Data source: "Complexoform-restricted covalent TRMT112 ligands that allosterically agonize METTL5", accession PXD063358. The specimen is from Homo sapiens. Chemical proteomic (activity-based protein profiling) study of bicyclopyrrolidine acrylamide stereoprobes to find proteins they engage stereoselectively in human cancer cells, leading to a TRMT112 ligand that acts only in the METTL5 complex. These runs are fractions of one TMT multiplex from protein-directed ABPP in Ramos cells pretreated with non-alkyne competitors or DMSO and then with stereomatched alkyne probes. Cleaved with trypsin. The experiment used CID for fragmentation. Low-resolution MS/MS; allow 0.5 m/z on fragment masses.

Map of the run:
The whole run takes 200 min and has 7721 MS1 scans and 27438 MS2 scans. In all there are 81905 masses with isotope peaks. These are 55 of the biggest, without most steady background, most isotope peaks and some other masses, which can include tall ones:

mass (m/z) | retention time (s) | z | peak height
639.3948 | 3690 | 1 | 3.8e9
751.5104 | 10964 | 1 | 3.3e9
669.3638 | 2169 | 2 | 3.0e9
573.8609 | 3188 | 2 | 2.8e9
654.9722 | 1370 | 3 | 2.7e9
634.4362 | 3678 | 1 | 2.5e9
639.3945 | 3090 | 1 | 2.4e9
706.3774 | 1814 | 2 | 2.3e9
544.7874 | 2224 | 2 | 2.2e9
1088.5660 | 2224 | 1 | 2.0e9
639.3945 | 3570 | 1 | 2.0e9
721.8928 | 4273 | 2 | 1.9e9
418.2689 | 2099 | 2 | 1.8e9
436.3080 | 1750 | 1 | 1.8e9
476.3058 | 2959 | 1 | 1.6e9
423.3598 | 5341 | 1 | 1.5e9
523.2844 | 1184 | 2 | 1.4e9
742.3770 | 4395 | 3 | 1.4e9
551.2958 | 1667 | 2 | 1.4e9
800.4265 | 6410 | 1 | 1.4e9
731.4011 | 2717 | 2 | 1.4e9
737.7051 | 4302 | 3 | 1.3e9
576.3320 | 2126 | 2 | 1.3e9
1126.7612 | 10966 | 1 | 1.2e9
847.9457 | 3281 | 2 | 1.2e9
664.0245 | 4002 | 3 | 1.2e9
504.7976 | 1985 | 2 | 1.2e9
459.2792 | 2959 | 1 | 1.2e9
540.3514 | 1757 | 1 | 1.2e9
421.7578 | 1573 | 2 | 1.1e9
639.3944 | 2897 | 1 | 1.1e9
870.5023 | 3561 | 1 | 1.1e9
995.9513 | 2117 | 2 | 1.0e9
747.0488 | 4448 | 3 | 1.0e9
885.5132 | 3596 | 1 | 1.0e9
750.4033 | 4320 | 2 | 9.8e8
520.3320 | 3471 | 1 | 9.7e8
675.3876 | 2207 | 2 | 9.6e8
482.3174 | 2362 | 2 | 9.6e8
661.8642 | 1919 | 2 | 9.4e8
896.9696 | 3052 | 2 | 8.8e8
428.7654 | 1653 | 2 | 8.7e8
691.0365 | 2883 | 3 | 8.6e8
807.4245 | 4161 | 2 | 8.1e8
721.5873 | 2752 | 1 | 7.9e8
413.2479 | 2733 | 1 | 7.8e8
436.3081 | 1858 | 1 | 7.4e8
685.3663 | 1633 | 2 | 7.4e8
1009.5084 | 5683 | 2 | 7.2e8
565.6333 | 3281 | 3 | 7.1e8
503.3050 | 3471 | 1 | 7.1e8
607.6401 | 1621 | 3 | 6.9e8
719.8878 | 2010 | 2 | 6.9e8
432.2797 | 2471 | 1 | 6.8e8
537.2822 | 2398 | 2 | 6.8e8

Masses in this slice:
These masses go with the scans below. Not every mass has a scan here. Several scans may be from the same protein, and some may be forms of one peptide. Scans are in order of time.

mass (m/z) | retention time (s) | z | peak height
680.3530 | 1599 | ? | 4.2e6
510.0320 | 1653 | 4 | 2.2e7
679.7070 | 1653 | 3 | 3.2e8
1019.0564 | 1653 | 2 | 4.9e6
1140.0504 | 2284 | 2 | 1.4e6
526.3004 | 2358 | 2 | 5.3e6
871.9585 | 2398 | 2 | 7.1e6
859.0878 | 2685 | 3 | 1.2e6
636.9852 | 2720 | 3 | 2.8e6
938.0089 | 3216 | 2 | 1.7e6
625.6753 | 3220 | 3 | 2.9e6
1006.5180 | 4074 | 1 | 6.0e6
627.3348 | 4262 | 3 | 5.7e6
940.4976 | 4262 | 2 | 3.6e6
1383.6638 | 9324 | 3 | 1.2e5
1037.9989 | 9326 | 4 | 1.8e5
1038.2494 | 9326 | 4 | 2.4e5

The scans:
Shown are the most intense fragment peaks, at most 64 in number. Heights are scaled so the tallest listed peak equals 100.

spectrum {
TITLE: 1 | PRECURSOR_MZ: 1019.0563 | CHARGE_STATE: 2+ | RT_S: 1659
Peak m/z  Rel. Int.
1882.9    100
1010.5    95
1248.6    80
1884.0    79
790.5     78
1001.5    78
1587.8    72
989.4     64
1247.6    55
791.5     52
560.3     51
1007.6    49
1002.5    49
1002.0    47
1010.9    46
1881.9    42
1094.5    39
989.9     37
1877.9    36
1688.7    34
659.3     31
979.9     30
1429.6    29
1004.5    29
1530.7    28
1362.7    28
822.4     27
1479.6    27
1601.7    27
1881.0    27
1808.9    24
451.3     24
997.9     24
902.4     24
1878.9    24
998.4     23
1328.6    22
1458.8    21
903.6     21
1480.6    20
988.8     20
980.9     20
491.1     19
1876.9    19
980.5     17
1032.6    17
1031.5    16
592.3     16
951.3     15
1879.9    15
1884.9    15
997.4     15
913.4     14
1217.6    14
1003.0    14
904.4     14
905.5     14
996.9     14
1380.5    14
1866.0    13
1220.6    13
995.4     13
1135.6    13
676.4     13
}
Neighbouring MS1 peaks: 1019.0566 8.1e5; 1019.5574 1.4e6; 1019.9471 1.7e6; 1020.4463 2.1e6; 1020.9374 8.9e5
Identified fragments: y1 +K[+304.2071] at 451.3 | y4 +PLE at 790.5 | y7 +ESE at 1135.6 | b3 +[+304.2071]-SQR at 676.4 | b5 +PE at 902.4 | b6 +E at 1031.5 | b8 +SE at 1247.6 | b3-NH3 at 659.3 | prec-H2O^2 at 1010.5 | prec-NH3^2 at 1010.9 | y4 M+1 at 791.5
Potential peptides: {"[+304.2071]-SQRPEESEPLEK[+304.2071]": "98%"}
Protein: 5'-nucleotidase domain-containing protein 1 (NT5DC1, Q5TFE4)

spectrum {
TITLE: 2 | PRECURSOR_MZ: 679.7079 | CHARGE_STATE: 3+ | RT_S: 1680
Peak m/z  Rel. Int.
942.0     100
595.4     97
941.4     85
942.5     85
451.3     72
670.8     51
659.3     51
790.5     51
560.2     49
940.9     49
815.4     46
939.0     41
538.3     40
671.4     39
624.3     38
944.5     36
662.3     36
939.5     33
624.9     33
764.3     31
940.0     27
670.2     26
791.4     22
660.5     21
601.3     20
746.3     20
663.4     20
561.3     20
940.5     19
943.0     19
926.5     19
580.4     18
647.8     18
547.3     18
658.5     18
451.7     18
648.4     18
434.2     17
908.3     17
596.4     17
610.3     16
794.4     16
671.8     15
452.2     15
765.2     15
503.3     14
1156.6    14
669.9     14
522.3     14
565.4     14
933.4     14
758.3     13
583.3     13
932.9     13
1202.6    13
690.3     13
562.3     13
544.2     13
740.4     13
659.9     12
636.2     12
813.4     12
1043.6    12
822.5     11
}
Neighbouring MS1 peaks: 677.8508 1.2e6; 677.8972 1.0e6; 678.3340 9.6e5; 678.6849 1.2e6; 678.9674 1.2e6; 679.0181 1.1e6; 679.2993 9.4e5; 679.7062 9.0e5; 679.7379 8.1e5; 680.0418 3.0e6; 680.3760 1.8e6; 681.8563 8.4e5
Identified fragments: y1 +K[+304.2071] at 451.3 | y2 +E at 580.4 | y4 +PL at 790.5 | b7^2 at 560.2 | b8^2 +E at 624.3 | b11^2 +PLE at 794.4 | b2-NH3 at 503.3 | a3 at 648.4 | y4 M+1 at 791.4
Potential peptides: {"[+304.2071]-SQRPEESEPLEK[+304.2071]": "90%"}
Protein: 5'-nucleotidase domain-containing protein 1 (NT5DC1, Q5TFE4)

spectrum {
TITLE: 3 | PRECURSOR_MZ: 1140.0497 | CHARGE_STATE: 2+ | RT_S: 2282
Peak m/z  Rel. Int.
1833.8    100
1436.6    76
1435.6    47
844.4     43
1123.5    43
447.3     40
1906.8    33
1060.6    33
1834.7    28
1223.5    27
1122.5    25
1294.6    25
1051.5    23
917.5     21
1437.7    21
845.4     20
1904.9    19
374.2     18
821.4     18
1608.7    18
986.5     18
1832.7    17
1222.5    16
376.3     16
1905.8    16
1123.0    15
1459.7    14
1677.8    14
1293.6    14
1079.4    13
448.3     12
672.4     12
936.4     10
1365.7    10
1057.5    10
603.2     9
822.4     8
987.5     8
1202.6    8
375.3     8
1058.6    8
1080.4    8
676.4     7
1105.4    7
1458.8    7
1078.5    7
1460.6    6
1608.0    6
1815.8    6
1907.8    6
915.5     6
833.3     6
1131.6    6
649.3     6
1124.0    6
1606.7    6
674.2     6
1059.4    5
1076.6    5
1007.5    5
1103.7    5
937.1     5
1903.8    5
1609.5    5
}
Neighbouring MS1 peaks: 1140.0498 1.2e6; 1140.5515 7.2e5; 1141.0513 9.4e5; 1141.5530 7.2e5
Identified fragments: y4 at 374.2 | y7 +GGD at 603.2 | y9 +FA at 821.4 | y12 +GAE at 1078.5 | y14 +GS at 1222.5 | y15 +A at 1293.6 | y17 +AA at 1435.6 | y22 at 1832.7 | y23 +A at 1903.8 | b1 +[+304.2071]-A at 376.3 | b2 +A at 447.3 | b5 +PGA at 672.4 | b7 +GD at 844.4 | b8 +A at 915.5 | b9 +A at 986.5 | b10 +A at 1057.5 | b15 at 1458.8 | y22-NH3 at 1815.8 | b2 M+1 at 448.3 | y9 M+1 at 822.4 | b7 M+1 at 845.4 | b9 M+1 at 987.5 | b10 M+1 at 1058.6
Potential peptides: {"[+304.2071]-AAPGAGDAAAGSGAEFAGGDGAAR": "99%"}
Protein: Long-chain fatty acid transport protein 3 (SLC27A3, Q5K4L6)

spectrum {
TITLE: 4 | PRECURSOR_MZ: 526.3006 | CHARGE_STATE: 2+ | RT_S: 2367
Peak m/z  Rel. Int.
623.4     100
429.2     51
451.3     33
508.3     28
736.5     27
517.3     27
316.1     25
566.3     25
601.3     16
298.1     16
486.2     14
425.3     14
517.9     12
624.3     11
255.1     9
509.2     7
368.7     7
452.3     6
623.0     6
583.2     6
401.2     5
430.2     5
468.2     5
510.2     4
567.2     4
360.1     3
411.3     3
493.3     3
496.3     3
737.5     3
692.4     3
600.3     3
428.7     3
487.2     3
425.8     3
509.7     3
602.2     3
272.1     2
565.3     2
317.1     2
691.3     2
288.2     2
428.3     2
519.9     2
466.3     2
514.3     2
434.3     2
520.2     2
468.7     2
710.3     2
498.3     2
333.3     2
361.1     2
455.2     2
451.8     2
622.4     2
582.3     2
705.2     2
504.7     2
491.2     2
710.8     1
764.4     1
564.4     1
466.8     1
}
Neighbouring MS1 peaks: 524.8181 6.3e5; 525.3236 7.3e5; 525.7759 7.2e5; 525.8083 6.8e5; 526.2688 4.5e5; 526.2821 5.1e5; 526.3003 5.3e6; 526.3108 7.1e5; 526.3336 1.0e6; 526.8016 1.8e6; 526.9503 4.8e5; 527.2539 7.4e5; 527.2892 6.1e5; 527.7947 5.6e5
Identified fragments: y1 +K[+304.2071] at 451.3 | y2 +D at 566.3 | y3 +G at 623.4 | y4 +L at 736.5 | y4^2 at 368.7 | y5^2 +L at 425.3 | b3 +DSL at 316.1 | b4 +L at 429.2 | b5 +G at 486.2 | b6 +D at 601.3 | y1-NH3 at 434.3 | b3-H2O at 298.1 | b4-H2O at 411.3 | b5-H2O at 468.2 | b6-H2O at 583.2 | a3 at 288.2 | a4 at 401.2 | prec-H2O^2 at 517.3 | b4 M+1 at 430.2 | b5 M+1 at 487.2 | y2 M+1 at 567.2 | b6 M+1 at 602.2 | y3 M+1 at 624.3 | y4 M+1 at 737.5
Potential peptides: {"DSLLGDK[+304.2071]": "95%", "DSLIGDK[+304.2071]": "5%"}
Leucine and isoleucine cannot be told apart here.
Protein: DNA replication licensing factor MCM7 (MCM7, P33993) (or a close relative)

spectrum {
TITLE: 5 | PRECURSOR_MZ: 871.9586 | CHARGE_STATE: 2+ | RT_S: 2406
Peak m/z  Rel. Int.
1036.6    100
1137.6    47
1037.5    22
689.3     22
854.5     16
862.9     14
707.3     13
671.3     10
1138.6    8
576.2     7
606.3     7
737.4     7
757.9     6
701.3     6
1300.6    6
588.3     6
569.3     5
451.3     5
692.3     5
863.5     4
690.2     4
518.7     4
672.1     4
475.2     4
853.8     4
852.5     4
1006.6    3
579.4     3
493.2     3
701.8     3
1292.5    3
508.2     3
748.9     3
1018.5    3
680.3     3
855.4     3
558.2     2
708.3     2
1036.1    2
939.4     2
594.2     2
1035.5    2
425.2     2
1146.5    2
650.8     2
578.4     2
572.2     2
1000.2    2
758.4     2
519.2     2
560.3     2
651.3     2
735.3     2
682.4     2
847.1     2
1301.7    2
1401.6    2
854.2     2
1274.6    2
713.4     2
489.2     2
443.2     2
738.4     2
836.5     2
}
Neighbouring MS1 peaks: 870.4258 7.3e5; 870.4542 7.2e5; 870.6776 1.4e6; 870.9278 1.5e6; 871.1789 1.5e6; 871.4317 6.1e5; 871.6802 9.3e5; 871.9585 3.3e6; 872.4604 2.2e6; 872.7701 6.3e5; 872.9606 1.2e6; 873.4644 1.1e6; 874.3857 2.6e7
Identified fragments: y1 +K[+304.2071] at 451.3 | y2 +Q at 579.4 | y3 +T at 680.3 | y4 +G at 737.4 | y5 +D at 852.5 | y6 +S at 939.4 | y7 +P at 1036.6 | y7^2 at 518.7 | y8 +T at 1137.6 | y8^2 at 569.3 | y9 +Y at 1300.6 | y11^2 +IT at 757.9 | b4 at 443.2 | b5 +Y at 606.3 | b6 +T at 707.3 | b9 +PSD at 1006.6 | b12 +GTQ at 1292.5 | y7-H2O at 1018.5 | b4-H2O at 425.2 | b5-H2O at 588.3 | b6-H2O at 689.3 | b11-H2O at 1146.5 | b12-H2O at 1274.6 | a10 at 1035.5 | prec-H2O^2 at 862.9 | b6-H2O M+1 at 690.2 | b6 M+1 at 708.3 | y4 M+1 at 738.4 | y7 M+1 at 1037.5 | y8 M+1 at 1138.6 | y9 M+1 at 1301.7
Potential peptides: {"VEITYTPSDGTQK[+304.2071]": "99%"}
Protein: Isocitrate dehydrogenase [NADP] cytoplasmic (IDH1, O75874)

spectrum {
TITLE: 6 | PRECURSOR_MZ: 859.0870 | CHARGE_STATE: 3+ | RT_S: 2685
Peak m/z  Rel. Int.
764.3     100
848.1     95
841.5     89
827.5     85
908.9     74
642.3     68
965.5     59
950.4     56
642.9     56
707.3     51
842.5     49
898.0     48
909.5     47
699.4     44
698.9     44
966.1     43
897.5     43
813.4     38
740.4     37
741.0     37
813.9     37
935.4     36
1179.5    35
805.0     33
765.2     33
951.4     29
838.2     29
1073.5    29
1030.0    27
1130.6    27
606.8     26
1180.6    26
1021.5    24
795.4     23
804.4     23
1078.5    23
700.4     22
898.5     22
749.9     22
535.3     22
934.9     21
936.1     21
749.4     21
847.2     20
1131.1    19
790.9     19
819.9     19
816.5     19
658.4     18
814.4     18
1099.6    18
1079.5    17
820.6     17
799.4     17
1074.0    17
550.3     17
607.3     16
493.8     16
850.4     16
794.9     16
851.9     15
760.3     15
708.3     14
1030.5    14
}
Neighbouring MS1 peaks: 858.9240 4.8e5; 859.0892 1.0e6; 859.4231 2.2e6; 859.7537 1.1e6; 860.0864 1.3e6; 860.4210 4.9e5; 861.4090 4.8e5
Identified fragments: y5 at 535.3 | y7 +GD at 707.3 | y8 +G at 764.3 | y10 +SV at 950.4 | y12 +TQ at 1179.5 | b3 +[+304.2071]-DHT at 658.4 | b7 at 1099.6 | b7^2 at 550.3 | b8^2 +L at 606.8 | b9^2 +A at 642.3 | b10^2 +L at 698.9 | b11^2 +T at 749.9 | b12^2 +Q at 813.4 | b15^2 +SVG at 935.4 | b17^2 +GD at 1021.5 | b12-H2O^2 at 804.4 | y11 or y21^2 at 1078.5 | y7 M+1 at 708.3 | y8 M+1 at 765.2 | y10 M+1 at 951.4 | y12 M+1 at 1180.6
Potential peptides: {"[+304.2071]-DHTPSQELALTQSVGGDSSADR": "99%"}
Protein: N(6)-adenosine-methyltransferase catalytic subunit METTL3 (METTL3, Q86U44)

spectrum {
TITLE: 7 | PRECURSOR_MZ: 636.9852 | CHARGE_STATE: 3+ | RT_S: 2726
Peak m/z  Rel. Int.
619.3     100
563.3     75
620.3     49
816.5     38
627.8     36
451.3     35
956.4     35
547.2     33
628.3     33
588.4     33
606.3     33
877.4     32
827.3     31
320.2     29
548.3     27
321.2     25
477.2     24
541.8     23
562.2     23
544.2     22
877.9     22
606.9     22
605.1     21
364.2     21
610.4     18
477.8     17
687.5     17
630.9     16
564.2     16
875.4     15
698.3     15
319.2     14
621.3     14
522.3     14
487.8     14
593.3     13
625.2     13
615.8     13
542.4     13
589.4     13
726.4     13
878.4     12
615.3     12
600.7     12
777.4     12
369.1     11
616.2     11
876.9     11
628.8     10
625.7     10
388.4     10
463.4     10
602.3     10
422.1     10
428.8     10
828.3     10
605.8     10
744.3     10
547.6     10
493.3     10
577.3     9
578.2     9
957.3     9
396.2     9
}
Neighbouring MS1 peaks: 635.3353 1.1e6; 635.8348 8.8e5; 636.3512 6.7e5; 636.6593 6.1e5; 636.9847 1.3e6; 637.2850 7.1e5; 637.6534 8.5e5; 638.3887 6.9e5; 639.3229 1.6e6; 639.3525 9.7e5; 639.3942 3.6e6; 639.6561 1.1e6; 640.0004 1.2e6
Identified fragments: y3 +SC[+57.0215]R at 422.1 | y5 +FE at 698.3 | y6 +E at 827.3 | y7 +E at 956.4 | y8^2 +H at 547.2 | b3 +[+304.2071]-AIV at 588.4 | b4 +V at 687.5 | b5 +E at 816.5 | b6^2 +H at 477.2 | b7^2 +E at 541.8 | b8^2 +E at 606.3 | b10^2 +FE at 744.3 | b3 M+1 at 589.4 | y6 M+1 at 828.3 | y7 M+1 at 957.3
Potential peptides: {"[+304.2071]-AIVVEHEEFESC[+57.0215]R": "99%"}
Protein: Centriole and centriolar satellite protein OFD1 (OFD1, O75665)

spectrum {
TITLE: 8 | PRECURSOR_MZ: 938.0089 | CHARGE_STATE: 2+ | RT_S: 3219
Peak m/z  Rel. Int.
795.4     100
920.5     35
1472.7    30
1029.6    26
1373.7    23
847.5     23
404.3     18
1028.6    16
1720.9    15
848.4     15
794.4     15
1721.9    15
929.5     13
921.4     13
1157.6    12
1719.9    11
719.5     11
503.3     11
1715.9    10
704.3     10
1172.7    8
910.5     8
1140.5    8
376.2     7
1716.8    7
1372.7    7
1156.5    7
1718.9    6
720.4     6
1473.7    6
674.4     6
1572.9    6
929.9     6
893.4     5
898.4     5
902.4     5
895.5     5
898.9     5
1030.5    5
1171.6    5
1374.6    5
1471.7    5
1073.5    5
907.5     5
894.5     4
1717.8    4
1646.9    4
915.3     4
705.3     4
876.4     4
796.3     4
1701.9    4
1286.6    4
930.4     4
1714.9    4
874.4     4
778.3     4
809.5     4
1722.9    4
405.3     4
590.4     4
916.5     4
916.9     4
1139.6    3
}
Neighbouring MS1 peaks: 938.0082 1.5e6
Identified fragments: y6 at 704.3 | y9 +PQV at 1028.6 | y10 +Q at 1156.5 | y12 +SE at 1372.7 | y13 +V at 1471.7 | b1 +[+304.2071]-V at 404.3 | b2 +V at 503.3 | b3 +S at 590.4 | b4 +E at 719.5 | b5 +Q at 847.5 | b8 +PQV at 1171.6 | y10-NH3 at 1139.6 | a1 at 376.2 | b1 M+1 at 405.3 | y6 M+1 at 705.3 | b4 M+1 at 720.4 | b5 M+1 at 848.4
Potential peptides: {"[+304.2071]-VVSEQPQVGTLEER": "90%"}
Protein: Centriole and centriolar satellite protein OFD1 (OFD1, O75665)

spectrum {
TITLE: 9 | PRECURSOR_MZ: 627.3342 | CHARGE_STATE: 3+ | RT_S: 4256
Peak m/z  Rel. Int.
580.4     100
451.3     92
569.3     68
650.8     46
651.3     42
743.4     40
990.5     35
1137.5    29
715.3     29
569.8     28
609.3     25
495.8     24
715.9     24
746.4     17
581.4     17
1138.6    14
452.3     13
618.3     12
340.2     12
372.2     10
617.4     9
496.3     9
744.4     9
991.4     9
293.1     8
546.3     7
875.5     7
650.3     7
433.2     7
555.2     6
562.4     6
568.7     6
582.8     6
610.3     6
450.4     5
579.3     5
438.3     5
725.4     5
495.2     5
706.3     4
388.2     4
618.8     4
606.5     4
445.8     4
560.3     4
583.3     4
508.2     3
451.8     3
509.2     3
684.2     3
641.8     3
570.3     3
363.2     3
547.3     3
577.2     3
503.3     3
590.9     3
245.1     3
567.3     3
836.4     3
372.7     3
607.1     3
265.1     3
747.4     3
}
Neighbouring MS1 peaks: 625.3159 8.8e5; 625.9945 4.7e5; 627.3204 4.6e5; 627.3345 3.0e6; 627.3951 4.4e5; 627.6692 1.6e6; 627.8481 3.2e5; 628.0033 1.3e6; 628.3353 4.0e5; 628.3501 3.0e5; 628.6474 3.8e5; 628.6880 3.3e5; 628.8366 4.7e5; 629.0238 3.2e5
Identified fragments: y1 +K[+304.2071] at 451.3 | y2 +E at 580.4 | y3 +Y at 743.4 | y3^2 at 372.2 | y4^2 +F at 445.8 | y5^2 +D at 503.3 | b1 +[+304.2071]-Q at 433.2 | b2 +I at 546.3 | b3 +A at 617.4 | b4 +E at 746.4 | b5 +E at 875.5 | b5^2 at 438.3 | b6 +D at 990.5 | b6^2 at 495.8 | b7 +F at 1137.5 | b7^2 at 569.3 | b8^2 +Y at 650.8 | b9^2 +E at 715.3 | y2-H2O at 562.4 | y3-H2O at 725.4 | b7-H2O^2 at 560.3 | b2 M+1 at 547.3 | y2 M+1 at 581.4 | y3 M+1 at 744.4 | b4 M+1 at 747.4 | b6 M+1 at 991.4 | b7 M+1 at 1138.6
Potential peptides: {"[+304.2071]-QIAEEDFYEK[+304.2071]": "99%"}
Protein: DNA replication licensing factor MCM7 (MCM7, P33993)

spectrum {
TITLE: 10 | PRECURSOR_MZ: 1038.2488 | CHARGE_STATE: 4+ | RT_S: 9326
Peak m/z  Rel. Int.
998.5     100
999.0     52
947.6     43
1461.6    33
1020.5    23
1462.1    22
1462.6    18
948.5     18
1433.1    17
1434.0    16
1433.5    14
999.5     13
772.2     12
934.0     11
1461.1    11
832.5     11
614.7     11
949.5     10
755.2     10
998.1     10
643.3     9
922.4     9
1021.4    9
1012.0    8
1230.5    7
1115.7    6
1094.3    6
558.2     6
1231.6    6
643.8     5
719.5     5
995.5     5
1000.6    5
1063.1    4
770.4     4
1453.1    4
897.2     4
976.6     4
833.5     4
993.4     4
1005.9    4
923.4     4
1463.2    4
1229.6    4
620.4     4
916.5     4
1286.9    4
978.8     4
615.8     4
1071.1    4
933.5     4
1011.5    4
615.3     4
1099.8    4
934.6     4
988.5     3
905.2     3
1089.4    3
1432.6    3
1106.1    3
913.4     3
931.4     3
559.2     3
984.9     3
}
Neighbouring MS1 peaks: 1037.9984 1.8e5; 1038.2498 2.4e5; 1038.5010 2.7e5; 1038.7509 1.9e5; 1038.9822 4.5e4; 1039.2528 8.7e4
Identified fragments: y8 at 922.4 | y9 +A at 993.4 | y26^2 at 1433.1 | y27^2 +G at 1461.6 | b3 +[+304.2071]-VTD at 620.4 | b4 +V at 719.5 | b5 +L at 832.5 | b6 +D at 947.6 | b8 +PA at 1115.7 | y13-H2O at 1433.5 | b5 M+1 at 833.5 | y8 M+1 at 923.4 | b6 M+1 at 948.5
Potential peptides: {"[+304.2071]-VTDVLDPALGPSDEELLASLDENDELTANNDTSSER with an M+1 precursor": "85%"}
Protein: RecQ-mediated genome instability protein 1 (RMI1, Q9H9A7)

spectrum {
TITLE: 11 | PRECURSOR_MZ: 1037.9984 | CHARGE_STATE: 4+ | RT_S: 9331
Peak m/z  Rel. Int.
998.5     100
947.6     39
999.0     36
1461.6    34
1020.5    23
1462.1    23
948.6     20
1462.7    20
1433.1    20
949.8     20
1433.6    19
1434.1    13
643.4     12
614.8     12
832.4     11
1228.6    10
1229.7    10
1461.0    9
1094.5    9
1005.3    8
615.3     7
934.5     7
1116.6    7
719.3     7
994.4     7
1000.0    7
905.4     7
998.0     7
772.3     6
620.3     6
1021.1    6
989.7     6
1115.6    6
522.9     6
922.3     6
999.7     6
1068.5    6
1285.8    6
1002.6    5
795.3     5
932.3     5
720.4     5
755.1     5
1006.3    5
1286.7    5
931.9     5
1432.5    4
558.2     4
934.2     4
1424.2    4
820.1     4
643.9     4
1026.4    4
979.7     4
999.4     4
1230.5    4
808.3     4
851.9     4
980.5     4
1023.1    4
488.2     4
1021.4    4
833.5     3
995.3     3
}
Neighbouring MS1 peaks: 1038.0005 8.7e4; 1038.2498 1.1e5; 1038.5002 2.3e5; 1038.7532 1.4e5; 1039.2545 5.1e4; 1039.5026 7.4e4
Identified fragments: y7 at 808.3 | y8 +N at 922.3 | y10 +TA at 1094.5 | y18^2 at 1005.3 | y26^2 at 1433.1 | y27^2 +G at 1461.6 | b3 +[+304.2071]-VTD at 620.3 | b4 +V at 719.3 | b5 +L at 832.4 | b6 +D at 947.6 | b8 +PA at 1115.6 | b9 +L at 1228.6 | b9^2 at 614.8 | b10 +G at 1285.8 | b10^2 at 643.4 | y13-H2O at 1433.6 | b5 M+1 at 833.5 | b6 M+1 at 948.6 | b9 M+1 at 1229.7 | b10 M+1 at 1286.7
Potential peptides: {"[+304.2071]-VTDVLDPALGPSDEELLASLDENDELTANNDTSSER": "90%"}
Protein: RecQ-mediated genome instability protein 1 (RMI1, Q9H9A7)

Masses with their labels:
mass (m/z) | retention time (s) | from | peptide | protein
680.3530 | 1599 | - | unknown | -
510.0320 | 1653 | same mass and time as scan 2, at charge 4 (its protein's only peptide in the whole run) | [+304.2071]-SQRPEESEPLEK[+304.2071] | NT5DC1 (rests on one peptide)
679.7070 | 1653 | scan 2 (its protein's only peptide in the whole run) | [+304.2071]-SQRPEESEPLEK[+304.2071] | NT5DC1 (rests on one peptide)
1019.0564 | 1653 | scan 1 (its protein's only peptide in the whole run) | [+304.2071]-SQRPEESEPLEK[+304.2071] | NT5DC1 (rests on one peptide)
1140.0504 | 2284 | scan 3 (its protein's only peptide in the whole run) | [+304.2071]-AAPGAGDAAAGSGAEFAGGDGAAR | SLC27A3 (rests on one peptide)
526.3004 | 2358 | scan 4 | DSLLGDK[+304.2071] | MCM7 (or a close relative)
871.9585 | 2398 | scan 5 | VEITYTPSDGTQK[+304.2071] | IDH1
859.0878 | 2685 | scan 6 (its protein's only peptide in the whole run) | [+304.2071]-DHTPSQELALTQSVGGDSSADR | METTL3 (rests on one peptide)
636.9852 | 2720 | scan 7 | [+304.2071]-AIVVEHEEFESC[+57.0215]R | OFD1
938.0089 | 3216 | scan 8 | [+304.2071]-VVSEQPQVGTLEER | OFD1
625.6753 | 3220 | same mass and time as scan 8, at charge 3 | [+304.2071]-VVSEQPQVGTLEER | OFD1
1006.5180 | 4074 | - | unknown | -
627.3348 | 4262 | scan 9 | [+304.2071]-QIAEEDFYEK[+304.2071] | MCM7
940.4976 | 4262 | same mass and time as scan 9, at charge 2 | [+304.2071]-QIAEEDFYEK[+304.2071] | MCM7
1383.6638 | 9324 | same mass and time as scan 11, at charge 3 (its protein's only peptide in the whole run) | [+304.2071]-VTDVLDPALGPSDEELLASLDENDELTANNDTSSER | RMI1 (rests on one peptide)
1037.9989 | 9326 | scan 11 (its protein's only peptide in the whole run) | [+304.2071]-VTDVLDPALGPSDEELLASLDENDELTANNDTSSER | RMI1 (rests on one peptide)
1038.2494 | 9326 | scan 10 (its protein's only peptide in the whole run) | [+304.2071]-VTDVLDPALGPSDEELLASLDENDELTANNDTSSER with an M+1 precursor | RMI1 (rests on one peptide)

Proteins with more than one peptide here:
- Scans 4 and 9: 2 peptides of DNA replication licensing factor MCM7 (MCM7, P33993). These scans cover residues 326-335 and 642-648 of its 719 residues. 1 of the peptides could also come from a close relative.
- Scans 7 and 8: 2 peptides of Centriole and centriolar satellite protein OFD1 (OFD1, O75665). These scans cover residues 492-504 and 697-710 of its 1012 residues.